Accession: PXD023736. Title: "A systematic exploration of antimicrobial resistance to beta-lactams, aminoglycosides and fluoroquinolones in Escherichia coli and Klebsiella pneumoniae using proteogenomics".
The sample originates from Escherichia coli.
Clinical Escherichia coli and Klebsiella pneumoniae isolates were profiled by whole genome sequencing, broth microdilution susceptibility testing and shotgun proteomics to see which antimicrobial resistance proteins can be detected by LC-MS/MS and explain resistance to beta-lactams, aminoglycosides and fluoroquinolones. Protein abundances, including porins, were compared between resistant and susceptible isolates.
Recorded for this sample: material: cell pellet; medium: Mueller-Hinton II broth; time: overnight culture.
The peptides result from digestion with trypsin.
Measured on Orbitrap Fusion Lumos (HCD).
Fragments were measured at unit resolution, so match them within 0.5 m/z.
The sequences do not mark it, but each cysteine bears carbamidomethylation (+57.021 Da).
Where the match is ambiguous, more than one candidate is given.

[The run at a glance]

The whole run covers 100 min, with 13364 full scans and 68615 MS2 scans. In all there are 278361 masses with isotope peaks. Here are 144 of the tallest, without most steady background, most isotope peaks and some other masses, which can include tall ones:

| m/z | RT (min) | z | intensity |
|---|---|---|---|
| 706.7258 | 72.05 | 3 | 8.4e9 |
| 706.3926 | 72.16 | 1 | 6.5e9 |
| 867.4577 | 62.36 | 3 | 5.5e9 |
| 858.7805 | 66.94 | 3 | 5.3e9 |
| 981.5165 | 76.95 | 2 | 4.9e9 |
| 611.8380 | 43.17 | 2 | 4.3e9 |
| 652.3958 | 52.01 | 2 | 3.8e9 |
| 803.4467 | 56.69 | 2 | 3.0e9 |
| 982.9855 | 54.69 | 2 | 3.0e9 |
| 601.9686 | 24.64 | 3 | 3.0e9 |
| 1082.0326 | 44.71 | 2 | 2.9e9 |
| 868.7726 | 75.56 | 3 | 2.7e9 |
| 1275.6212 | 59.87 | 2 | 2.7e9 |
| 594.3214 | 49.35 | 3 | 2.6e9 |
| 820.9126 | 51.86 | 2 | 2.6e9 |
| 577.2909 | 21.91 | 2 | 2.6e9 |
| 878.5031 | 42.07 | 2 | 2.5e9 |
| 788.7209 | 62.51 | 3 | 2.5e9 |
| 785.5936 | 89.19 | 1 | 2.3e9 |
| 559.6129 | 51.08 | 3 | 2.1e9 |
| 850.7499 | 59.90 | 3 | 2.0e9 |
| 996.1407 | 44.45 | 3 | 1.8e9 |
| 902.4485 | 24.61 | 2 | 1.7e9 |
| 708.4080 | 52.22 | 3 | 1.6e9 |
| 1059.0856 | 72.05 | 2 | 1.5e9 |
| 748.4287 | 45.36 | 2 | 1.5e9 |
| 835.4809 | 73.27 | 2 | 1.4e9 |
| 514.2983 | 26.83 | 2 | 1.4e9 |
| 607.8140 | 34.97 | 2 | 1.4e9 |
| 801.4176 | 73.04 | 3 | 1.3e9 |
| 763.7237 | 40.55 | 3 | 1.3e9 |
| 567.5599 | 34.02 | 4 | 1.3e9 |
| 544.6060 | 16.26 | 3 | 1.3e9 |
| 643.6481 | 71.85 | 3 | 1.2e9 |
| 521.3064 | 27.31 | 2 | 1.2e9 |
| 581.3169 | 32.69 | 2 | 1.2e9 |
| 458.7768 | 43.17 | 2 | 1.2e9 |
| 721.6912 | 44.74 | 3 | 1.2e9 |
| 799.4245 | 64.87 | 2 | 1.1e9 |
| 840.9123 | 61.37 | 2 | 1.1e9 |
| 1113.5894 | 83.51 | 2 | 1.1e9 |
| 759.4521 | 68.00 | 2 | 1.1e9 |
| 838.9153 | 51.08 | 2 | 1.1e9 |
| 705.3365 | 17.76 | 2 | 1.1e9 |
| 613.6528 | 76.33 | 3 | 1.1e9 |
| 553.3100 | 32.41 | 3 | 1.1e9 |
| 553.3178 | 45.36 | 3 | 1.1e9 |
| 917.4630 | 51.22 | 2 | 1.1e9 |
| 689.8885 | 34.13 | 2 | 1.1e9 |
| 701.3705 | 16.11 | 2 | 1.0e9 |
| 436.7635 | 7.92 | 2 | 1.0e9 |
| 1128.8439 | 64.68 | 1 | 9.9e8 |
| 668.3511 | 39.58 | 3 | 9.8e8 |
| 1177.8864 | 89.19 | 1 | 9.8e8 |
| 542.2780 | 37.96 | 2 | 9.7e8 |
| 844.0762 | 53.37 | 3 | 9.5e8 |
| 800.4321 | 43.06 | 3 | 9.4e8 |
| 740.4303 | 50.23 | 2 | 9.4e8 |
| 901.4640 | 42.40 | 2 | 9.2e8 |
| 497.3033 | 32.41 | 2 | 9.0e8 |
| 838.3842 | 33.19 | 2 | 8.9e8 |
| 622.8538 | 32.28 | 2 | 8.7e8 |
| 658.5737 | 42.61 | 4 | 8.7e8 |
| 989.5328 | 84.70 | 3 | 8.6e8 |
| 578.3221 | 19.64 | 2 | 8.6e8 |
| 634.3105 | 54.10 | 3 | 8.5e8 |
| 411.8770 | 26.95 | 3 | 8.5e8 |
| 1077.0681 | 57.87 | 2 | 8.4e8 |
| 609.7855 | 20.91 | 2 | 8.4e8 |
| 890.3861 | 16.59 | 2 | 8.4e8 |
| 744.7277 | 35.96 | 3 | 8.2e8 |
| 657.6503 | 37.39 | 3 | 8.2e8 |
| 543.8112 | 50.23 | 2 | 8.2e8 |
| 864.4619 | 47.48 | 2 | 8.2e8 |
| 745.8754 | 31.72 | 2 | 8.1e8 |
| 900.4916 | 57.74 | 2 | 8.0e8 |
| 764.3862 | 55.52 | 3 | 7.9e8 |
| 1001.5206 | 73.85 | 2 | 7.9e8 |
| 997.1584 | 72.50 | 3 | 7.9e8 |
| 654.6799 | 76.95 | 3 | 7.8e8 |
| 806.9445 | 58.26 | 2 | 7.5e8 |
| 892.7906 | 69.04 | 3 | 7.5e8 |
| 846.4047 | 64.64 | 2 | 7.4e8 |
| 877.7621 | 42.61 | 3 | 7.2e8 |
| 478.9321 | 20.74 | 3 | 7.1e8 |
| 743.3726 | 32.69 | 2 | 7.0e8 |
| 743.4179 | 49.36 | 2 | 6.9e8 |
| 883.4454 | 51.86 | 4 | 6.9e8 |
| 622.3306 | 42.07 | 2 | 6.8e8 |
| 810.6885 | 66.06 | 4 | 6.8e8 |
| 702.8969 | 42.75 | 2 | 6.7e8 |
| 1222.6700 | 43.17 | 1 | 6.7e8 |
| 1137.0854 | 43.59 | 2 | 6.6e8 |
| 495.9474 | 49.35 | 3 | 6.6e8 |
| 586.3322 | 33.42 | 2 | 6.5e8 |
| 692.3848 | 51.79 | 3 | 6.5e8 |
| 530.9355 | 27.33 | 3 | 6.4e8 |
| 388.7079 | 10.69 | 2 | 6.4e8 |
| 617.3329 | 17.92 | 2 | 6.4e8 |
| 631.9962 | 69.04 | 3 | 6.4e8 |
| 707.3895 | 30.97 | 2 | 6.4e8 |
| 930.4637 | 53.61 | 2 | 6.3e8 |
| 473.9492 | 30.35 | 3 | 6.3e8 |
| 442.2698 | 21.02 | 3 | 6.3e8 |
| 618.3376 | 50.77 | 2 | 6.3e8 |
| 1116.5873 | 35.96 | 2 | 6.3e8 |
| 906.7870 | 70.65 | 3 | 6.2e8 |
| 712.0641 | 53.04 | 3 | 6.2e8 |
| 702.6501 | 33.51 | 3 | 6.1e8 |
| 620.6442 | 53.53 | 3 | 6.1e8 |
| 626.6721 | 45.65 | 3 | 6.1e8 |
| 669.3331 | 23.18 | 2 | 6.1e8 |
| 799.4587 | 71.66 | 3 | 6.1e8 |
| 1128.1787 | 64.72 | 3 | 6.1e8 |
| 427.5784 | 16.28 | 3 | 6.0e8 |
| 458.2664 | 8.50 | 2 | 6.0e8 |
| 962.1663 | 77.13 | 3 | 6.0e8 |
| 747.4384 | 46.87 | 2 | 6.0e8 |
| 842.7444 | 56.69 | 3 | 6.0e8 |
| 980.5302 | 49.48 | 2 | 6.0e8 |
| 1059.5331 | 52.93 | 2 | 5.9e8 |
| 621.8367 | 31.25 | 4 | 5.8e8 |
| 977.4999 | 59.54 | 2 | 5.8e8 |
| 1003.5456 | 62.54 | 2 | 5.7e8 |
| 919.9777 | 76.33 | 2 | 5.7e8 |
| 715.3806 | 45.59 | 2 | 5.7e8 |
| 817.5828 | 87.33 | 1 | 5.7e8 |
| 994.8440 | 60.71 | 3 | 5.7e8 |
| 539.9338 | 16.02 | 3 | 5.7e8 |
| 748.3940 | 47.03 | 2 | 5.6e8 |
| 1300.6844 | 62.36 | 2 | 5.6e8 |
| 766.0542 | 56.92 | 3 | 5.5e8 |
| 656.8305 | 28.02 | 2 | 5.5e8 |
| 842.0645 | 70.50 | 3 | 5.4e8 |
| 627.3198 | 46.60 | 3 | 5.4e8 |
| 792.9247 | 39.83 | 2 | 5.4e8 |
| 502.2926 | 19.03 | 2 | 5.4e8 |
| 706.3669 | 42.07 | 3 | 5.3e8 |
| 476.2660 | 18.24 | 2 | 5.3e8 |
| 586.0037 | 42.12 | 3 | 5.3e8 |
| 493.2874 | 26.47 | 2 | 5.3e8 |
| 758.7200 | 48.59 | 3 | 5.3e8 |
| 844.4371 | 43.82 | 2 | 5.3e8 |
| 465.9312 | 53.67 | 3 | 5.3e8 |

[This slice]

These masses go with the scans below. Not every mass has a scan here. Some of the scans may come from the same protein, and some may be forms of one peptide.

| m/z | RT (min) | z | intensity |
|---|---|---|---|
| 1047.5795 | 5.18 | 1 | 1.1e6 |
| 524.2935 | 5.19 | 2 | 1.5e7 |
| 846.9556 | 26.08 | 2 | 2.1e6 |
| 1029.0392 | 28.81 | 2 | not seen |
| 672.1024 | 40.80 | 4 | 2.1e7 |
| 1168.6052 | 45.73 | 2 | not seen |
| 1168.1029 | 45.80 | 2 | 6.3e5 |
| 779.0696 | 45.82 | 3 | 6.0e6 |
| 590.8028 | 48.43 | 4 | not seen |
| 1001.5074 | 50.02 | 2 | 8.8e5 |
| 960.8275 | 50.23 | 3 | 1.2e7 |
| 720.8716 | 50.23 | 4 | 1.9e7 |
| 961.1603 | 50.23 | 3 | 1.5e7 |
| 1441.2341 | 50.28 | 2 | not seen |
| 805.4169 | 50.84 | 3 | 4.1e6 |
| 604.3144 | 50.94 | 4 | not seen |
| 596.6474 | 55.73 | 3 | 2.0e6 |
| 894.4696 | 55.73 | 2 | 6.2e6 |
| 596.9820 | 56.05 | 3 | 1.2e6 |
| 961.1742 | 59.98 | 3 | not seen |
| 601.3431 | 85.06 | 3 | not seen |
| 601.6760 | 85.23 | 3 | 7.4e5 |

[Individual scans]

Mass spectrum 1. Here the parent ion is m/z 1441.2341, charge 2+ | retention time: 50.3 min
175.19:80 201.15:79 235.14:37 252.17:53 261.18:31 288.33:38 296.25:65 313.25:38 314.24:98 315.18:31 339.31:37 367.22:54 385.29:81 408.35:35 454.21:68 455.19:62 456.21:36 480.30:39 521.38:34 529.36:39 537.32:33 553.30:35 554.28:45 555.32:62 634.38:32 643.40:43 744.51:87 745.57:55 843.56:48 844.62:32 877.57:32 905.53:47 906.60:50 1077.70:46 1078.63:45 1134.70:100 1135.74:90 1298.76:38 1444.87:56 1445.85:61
Possible peptides:
1. EALALGVNHIDTSDFYGPHVTN[Deamidated]QIIR | 0.55
2. EALALGVNHIDTSDFYGPHVTNQIIR picked at isotope +1 | 0.30
3. EALALGVN[Deamidated]HIDTSDFYGPHVTNQIIR | 0.05
Annotation (top candidate):
175.19 y1
201.15 b2
288.33 y2
296.25 b3-H2O
314.24 b3
367.22 b4-H2O
385.29 b4
480.30 b5-H2O
529.36 y4
537.32 b6-H2O
555.32 b6
877.57 a9
905.53 b9
1298.76 y11
1445.85 y12

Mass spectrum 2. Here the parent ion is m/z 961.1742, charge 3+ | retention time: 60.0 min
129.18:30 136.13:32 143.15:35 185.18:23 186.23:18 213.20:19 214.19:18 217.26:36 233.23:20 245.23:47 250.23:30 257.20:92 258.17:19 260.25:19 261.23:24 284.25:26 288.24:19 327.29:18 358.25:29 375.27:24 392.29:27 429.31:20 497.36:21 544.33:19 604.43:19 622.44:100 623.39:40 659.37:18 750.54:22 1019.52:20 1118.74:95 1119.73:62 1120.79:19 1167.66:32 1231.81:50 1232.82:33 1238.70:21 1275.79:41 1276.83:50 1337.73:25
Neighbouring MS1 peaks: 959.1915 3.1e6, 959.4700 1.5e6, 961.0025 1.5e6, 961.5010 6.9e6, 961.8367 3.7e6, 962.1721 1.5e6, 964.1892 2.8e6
Possible peptides:
1. AANYPFIADDMDNLVLPASLKPLQHK | 0.90
Annotation:
129.18 y1-H2O or b3(2+)
136.13 imm Y
143.15 b2
257.20 b3
284.25 y2
392.29 a4
604.43 y5-H2O
622.44 y5
623.39 y5 13C
750.54 y6
1118.74 y10
1119.73 y10 13C
1231.81 y11
1232.82 y11 13C

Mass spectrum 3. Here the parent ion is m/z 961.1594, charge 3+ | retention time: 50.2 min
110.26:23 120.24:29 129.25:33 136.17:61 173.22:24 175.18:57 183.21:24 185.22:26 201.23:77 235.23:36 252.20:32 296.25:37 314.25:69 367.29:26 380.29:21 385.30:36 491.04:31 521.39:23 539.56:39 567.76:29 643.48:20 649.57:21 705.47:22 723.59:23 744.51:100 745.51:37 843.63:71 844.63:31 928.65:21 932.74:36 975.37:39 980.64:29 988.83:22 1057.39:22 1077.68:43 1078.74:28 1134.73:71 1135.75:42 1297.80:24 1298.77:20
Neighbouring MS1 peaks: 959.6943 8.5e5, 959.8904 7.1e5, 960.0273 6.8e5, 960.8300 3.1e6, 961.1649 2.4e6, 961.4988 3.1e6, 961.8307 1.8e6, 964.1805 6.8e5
Possible peptides:
1. EALALGVNHIDTSDFYGPHVTNQIIR picked at isotope +1 | 0.65
2. EALALGVN[Deamidated]HIDTSDFYGPHVTNQIIR | 0.05
3. another sequence or form | 0.30
Annotation (top candidate):
110.26 imm H
120.24 imm F
136.17 imm Y
173.22 a2
175.18 y1
183.21 b2-H2O
201.23 b2 or y3(2+)
296.25 b3-H2O
314.25 b3
367.29 b4-H2O
385.30 b4
491.04 y8(2+)
539.56 y9(2+)
567.76 b11(2+) or y10(2+)
643.48 y5
649.57 y11(2+)
705.47 y18(3+)
744.51 y6
745.51 y6 13C
843.63 y7
844.63 y7 13C
980.64 y8
988.83 y17(2+)
1057.39 y18(2+)
1077.68 y9
1078.74 y9 13C
1134.73 y10
1135.75 y10 13C
1297.80 y11
1298.77 y11 13C

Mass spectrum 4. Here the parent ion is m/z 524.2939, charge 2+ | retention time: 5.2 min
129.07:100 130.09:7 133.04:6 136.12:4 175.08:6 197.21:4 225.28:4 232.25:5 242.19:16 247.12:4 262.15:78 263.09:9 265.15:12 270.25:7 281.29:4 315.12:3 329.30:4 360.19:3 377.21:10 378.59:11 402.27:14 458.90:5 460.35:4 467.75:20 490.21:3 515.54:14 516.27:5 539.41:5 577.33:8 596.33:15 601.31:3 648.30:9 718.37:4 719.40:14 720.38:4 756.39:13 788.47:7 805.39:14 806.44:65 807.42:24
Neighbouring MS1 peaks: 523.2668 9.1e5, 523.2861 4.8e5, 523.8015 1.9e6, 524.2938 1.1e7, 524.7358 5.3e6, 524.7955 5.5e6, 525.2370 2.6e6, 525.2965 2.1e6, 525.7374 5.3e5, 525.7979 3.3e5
Possible peptides:
1. KLTQAETTR | 0.99
Annotation:
175.08 y1
225.28 b2-NH3
242.19 b2
360.19 y3-NH3
377.21 y3
460.35 y8(2+)
515.54 prec-H2O(2+)
577.33 y5
788.47 y7-H2O
806.44 y7
807.42 y7 13C

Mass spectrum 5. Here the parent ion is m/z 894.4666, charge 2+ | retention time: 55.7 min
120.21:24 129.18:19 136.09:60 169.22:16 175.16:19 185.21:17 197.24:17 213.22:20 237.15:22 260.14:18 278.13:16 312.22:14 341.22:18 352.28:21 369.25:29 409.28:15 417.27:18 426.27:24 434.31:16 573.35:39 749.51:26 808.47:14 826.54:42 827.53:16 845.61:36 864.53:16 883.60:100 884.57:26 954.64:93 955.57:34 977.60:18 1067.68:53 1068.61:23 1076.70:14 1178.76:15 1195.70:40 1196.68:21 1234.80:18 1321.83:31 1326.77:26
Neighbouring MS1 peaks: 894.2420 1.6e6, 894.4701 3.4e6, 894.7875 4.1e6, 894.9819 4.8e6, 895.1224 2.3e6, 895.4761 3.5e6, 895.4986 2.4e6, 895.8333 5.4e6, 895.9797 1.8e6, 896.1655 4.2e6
Possible peptides:
1. LGYGAMQLAGPGVFGPPR | 0.99
Annotation:
120.21 imm F
136.09 imm Y
175.16 y1
352.28 y3-NH3
369.25 y3
409.28 y4-NH3
426.27 y4
434.31 a5
573.35 y5
808.47 y8-H2O
826.54 y8
827.53 y8 13C
883.60 y9
884.57 y9 13C
954.64 y10
955.57 y10 13C
1067.68 y11
1068.61 y11 13C
1178.76 y12-NH3
1195.70 y12
1196.68 y12 13C
1326.77 y13

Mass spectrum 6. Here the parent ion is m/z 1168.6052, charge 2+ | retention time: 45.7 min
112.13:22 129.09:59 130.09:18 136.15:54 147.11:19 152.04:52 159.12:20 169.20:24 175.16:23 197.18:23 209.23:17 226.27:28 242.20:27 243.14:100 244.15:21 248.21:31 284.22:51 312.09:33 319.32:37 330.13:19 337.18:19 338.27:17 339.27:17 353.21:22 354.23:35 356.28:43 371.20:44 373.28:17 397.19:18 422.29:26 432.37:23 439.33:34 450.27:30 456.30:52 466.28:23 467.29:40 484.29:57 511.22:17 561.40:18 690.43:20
Possible peptides:
1. KNQIPWINSTNYSVEEIATK picked at isotope +1 | 0.90
Annotation:
129.09 y1-H2O
136.15 imm Y
147.11 y1
159.12 imm W
243.14 b2
248.21 y2
319.32 y3
353.21 b3-H2O
354.23 b3-NH3
371.20 b3
432.37 y4
456.30 a4
466.28 b4-H2O
467.29 b4-NH3
484.29 b4
561.40 y5
690.43 y6

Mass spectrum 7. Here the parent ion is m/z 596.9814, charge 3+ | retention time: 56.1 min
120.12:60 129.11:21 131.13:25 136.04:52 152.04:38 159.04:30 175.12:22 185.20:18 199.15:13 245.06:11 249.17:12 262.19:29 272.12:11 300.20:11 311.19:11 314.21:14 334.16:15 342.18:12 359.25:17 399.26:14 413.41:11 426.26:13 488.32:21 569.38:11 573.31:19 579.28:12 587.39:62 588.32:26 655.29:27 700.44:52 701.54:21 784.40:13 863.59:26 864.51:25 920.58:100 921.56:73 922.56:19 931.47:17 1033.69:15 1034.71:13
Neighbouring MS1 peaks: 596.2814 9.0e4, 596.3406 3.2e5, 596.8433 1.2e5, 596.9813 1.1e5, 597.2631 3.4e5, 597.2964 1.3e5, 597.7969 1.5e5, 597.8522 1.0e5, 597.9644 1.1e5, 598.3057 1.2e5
Possible peptides:
1. LGYGAMQLAGPGVFGPPR picked at isotope +1 | 0.90
Annotation:
120.12 imm F
136.04 imm Y
175.12 y1
185.20 y3(2+)
272.12 y2
334.16 b3
426.26 y4
573.31 y5

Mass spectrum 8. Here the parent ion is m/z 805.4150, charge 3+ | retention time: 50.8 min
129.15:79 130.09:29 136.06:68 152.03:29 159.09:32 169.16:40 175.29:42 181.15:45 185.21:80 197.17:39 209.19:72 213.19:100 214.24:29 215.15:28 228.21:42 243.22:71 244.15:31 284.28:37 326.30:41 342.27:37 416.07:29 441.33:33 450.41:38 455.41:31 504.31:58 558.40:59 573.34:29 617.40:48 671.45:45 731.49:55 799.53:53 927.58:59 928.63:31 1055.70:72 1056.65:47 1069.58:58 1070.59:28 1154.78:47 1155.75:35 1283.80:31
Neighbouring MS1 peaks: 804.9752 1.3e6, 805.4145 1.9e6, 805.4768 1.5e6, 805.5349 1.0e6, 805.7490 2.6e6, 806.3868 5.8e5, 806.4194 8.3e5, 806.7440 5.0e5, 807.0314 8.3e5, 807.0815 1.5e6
Possible peptides:
1. HAPVVLNVSALEDPVNWSAMHK | 0.90
Annotation:
129.15 y1-H2O
159.09 imm W
181.15 a2
209.19 b2
284.28 y2
416.07 b8(2+)
504.31 b5
573.34 y5
617.40 b6
731.49 b7
799.53 prec-H2O(3+)
1069.58 y9
1070.59 y9 13C

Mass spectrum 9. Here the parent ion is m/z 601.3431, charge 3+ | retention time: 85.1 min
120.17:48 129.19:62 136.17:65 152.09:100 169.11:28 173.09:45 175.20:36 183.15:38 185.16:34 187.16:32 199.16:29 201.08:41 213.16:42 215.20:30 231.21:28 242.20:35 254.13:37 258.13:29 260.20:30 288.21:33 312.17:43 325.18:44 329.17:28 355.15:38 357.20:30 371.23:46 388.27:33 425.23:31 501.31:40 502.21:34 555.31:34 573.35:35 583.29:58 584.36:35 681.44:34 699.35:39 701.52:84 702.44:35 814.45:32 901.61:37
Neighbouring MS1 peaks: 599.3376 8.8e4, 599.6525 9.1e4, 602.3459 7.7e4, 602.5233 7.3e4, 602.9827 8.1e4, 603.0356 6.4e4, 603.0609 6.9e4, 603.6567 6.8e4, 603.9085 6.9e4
Possible peptides:
1. QSLIDAAMASISLIQLK | 0.99
Annotation:
129.19 y1-H2O
199.16 b2-NH3
242.20 y2-H2O
260.20 y2
329.17 b3
388.27 y3
501.31 y4
699.35 b7
701.52 y6
702.44 y6 13C
814.45 y7
901.61 y8

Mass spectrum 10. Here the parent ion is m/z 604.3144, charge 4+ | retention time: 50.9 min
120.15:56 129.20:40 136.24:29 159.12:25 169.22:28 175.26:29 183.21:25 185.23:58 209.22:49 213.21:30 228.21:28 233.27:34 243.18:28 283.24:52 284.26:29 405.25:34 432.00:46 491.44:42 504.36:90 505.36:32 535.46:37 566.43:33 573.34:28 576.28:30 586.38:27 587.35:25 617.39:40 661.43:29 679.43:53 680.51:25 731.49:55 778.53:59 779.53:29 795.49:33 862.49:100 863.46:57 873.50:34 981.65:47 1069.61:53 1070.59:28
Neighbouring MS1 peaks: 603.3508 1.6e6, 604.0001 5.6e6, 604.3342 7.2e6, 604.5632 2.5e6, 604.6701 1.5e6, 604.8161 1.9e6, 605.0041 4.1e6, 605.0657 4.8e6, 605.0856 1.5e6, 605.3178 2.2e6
The same neutral mass as scan 8, at another charge and at about the same time. Recurring here: scan 8's b2, b5, b6, b7, y2, y5 and y9.
Possible peptides:
1. HAPVVLNVSALEDPVNWSAMHK | 0.90
Annotation:
129.20 y1-H2O
159.12 imm W
209.22 b2
284.26 y2
405.25 b4
504.36 b5
505.36 b5 13C
535.46 y9(2+)
573.34 y5
617.39 b6
731.49 b7
873.50 y7
1069.61 y9
1070.59 y9 13C

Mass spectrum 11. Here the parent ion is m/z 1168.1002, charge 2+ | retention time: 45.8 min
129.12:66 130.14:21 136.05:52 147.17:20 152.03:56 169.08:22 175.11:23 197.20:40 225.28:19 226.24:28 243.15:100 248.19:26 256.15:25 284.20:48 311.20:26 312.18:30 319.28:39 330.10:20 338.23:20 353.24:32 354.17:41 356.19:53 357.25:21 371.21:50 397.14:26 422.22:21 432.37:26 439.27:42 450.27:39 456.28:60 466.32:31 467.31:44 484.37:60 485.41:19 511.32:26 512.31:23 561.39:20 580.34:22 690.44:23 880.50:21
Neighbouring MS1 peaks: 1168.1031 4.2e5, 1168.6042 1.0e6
Possible peptides:
1. KNQIPWINSTNYSVEEIATK | 0.99
Annotation:
129.12 y1-H2O
136.05 imm Y
147.17 y1
225.28 b2-H2O
226.24 b2-NH3
243.15 b2
248.19 y2
319.28 y3
353.24 b3-H2O
354.17 b3-NH3
371.21 b3
432.37 y4
466.32 b4-H2O
467.31 b4-NH3
484.37 b4
485.41 b4 13C
561.39 y5
690.44 y6
880.50 b7

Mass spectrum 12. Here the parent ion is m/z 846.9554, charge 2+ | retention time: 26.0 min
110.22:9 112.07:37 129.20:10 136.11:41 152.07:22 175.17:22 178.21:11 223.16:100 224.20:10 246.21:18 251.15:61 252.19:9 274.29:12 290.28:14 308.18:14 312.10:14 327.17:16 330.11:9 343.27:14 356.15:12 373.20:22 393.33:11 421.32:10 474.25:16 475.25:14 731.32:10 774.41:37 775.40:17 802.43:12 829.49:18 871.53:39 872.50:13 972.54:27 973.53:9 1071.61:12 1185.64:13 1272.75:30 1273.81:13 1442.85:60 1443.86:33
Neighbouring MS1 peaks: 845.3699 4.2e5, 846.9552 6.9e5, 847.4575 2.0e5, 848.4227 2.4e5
Possible peptides:
1. HIGLSNVTPTQVAEAR | 0.99
Annotation:
175.17 y1
223.16 a2
246.21 y2
251.15 b2
290.28 b3-H2O
308.18 b3
393.33 a4
421.32 b4
774.41 y7
775.40 y7 13C
871.53 y8
872.50 y8 13C
972.54 y9
973.53 y9 13C
1071.61 y10
1185.64 y11
1272.75 y12
1273.81 y12 13C
1442.85 y14
1443.86 y14 13C

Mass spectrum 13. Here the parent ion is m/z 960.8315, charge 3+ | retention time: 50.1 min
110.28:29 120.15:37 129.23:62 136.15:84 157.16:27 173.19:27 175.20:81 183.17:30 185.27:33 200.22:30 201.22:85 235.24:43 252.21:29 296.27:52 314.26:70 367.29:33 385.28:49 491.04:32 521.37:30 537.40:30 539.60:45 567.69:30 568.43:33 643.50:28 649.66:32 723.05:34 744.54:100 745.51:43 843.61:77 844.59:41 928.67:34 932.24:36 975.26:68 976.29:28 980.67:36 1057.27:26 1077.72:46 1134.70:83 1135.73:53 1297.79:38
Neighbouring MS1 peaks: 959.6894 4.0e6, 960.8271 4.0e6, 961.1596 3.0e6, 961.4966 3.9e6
Possible peptides:
1. EALALGVNHIDTSDFYGPHVTNQIIR | 0.99
Annotation:
110.28 imm H
120.15 imm F
136.15 imm Y
157.16 y1-H2O
173.19 a2
175.20 y1
183.17 b2-H2O
201.22 b2
296.27 b3-H2O
314.26 b3
367.29 b4-H2O
385.28 b4
491.04 y8(2+)
537.40 b6-H2O
539.60 y9(2+)
567.69 b11(2+)
643.50 y5
649.66 y11(2+)
723.05 y12(2+)
744.54 y6
745.51 y6 13C
843.61 y7
844.59 y7 13C
932.24 y16(2+)
980.67 y8
1057.27 y18(2+)
1077.72 y9
1134.70 y10
1135.73 y10 13C
1297.79 y11

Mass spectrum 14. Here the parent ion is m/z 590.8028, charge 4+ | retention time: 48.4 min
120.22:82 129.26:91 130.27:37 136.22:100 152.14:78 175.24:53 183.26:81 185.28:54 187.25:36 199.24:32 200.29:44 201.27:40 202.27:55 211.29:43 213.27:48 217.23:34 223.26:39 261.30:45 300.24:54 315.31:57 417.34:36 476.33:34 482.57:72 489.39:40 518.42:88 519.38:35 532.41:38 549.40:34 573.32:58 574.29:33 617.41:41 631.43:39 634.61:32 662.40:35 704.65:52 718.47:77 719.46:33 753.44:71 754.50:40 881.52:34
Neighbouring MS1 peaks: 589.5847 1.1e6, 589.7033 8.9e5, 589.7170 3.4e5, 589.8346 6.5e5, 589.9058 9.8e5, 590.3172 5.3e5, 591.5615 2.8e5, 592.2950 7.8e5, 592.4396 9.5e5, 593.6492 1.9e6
Possible peptides: none found

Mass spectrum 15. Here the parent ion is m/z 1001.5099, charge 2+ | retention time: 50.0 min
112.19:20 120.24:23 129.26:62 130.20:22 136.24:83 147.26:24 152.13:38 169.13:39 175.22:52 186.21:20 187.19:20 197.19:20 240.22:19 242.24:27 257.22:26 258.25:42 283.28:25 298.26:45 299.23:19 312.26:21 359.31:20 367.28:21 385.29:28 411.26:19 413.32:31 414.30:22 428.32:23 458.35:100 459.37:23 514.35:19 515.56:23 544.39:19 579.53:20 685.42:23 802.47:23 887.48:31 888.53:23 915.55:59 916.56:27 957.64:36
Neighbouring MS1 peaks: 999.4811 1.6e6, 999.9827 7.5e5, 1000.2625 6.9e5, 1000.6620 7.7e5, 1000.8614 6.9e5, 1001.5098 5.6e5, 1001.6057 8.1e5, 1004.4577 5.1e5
Possible peptides:
1. RGEDASWLPAFSPAELQK | 0.90
Annotation:
120.24 imm F
129.26 a1
147.26 y1
186.21 a2
197.19 b2-NH3
257.22 y2-H2O
258.25 y2-NH3
458.35 b4
459.37 b4 13C
544.39 y10(2+)
685.42 y6
802.47 b7
915.55 b8
916.56 b8 13C

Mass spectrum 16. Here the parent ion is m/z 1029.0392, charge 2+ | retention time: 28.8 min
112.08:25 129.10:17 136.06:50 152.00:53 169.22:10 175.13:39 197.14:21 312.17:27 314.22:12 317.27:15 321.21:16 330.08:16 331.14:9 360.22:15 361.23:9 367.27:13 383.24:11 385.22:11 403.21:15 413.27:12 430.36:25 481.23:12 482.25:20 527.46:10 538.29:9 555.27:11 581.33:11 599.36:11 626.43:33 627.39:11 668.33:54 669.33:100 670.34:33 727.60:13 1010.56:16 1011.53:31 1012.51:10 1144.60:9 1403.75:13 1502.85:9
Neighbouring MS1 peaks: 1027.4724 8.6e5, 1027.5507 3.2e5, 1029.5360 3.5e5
Possible peptides:
1. KIAEIVCVQNEYNIAHR | 0.90
Annotation:
136.06 imm Y
175.13 y1
312.17 y2
383.24 y3
527.46 a5
538.29 b5-NH3
555.27 b5
626.43 a6
1144.60 y9
1403.75 y11
1502.85 y12

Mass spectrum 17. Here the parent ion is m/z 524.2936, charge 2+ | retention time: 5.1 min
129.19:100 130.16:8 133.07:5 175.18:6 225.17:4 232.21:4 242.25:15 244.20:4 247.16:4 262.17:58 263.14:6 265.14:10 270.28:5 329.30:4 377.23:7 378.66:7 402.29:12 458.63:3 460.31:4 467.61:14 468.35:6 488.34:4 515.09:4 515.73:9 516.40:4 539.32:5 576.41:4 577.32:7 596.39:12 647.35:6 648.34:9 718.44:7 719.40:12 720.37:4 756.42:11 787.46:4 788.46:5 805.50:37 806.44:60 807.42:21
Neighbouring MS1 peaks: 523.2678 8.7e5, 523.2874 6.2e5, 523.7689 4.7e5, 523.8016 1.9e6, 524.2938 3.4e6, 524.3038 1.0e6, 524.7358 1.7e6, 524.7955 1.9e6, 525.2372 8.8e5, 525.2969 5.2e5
Same precursor as scan 4 and at about the same time. Shared peaks include that scan's b2, y1, y3, y5, y7 and y8(2+).
Possible peptides:
1. KLTQAETTR | 0.99
Annotation:
175.18 y1
225.17 b2-NH3
242.25 b2
377.23 y3
460.31 y8(2+)
488.34 y4-H2O
577.32 y5
788.46 y7-H2O
806.44 y7
807.42 y7 13C

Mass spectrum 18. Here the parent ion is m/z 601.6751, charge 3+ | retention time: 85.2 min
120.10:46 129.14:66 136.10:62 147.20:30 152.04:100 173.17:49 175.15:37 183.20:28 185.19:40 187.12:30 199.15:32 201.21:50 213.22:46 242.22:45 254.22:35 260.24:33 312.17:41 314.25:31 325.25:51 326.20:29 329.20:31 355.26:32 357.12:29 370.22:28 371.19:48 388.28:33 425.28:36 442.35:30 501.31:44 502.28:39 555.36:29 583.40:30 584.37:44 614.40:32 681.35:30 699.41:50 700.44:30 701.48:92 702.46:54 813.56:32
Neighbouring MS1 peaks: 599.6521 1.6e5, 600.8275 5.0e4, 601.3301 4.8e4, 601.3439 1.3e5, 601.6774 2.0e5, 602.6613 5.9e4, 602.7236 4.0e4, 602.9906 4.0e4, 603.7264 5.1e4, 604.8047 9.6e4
Possible peptides:
1. QSLIDAAMASISLIQLK picked at isotope +1 | 0.98
Annotation:
129.14 y1-H2O
147.20 y1
242.22 y2-H2O
260.24 y2
329.20 b3
370.22 y3-H2O
388.28 y3
501.31 y4
614.40 y5
681.35 y13(2+) or b7-H2O
699.41 b7
700.44 b7 13C
701.48 y6
702.46 y6 13C

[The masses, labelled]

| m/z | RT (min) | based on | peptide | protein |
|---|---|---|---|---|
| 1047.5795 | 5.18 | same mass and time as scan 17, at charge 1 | KLTQAETTR | tfaE |
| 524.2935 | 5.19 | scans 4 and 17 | KLTQAETTR | tfaE |
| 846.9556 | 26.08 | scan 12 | HIGLSNVTPTQVAEAR | pdxI |
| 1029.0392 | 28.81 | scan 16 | KIAEIVCVQNEYNIAHR | pdxI |
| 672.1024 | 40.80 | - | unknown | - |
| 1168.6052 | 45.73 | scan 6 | KNQIPWINSTNYSVEEIATK picked at isotope +1 | ppsR |
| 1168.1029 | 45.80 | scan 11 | KNQIPWINSTNYSVEEIATK | ppsR |
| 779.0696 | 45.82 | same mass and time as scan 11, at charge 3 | KNQIPWINSTNYSVEEIATK | ppsR |
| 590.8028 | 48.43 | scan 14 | unknown | - |
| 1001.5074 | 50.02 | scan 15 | RGEDASWLPAFSPAELQK | pdxI |
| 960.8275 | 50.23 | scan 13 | EALALGVNHIDTSDFYGPHVTNQIIR | pdxI |
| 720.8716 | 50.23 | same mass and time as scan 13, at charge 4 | EALALGVNHIDTSDFYGPHVTNQIIR | pdxI |
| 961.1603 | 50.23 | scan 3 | EALALGVNHIDTSDFYGPHVTNQIIR picked at isotope +1 (uncertain) | pdxI, if the peptide is right |
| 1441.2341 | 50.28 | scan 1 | EALALGVNHIDTSDFYGPHVTN[Deamidated]QIIR (modification uncertain) | pdxI |
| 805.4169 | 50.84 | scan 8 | HAPVVLNVSALEDPVNWSAMHK | minC |
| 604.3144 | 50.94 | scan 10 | HAPVVLNVSALEDPVNWSAMHK | minC |
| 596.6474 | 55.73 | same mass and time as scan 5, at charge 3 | LGYGAMQLAGPGVFGPPR | pdxI |
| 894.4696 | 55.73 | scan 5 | LGYGAMQLAGPGVFGPPR | pdxI |
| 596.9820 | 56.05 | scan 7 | LGYGAMQLAGPGVFGPPR picked at isotope +1 | pdxI |
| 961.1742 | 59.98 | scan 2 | AANYPFIADDMDNLVLPASLKPLQHK | ppsR |
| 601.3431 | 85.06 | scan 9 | QSLIDAAMASISLIQLK | tfaE |
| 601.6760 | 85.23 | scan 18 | QSLIDAAMASISLIQLK picked at isotope +1 | tfaE |

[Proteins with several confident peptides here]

- Scans 1, 5, 7, 12, 13, 15 and 16: 5 peptides of Pyridoxine 4-dehydrogenase (pdxI, P25906). These scans cover residues 16-33, 44-69, 89-106 and 158-190 of its 286 residues. Scan 3 may belong here too.
- Scans 2, 6 and 11: 2 peptides of Phosphoenolpyruvate synthase regulatory protein (ppsR, P0A8A6). These scans cover residues 178-203 and 246-265 of its 277 residues.
- Scans 4, 9, 17 and 18: 2 peptides of Prophage tail fiber assembly protein homolog TfaE (tfaE, P09153). These scans cover residues 140-156 and 162-170 of its 200 residues.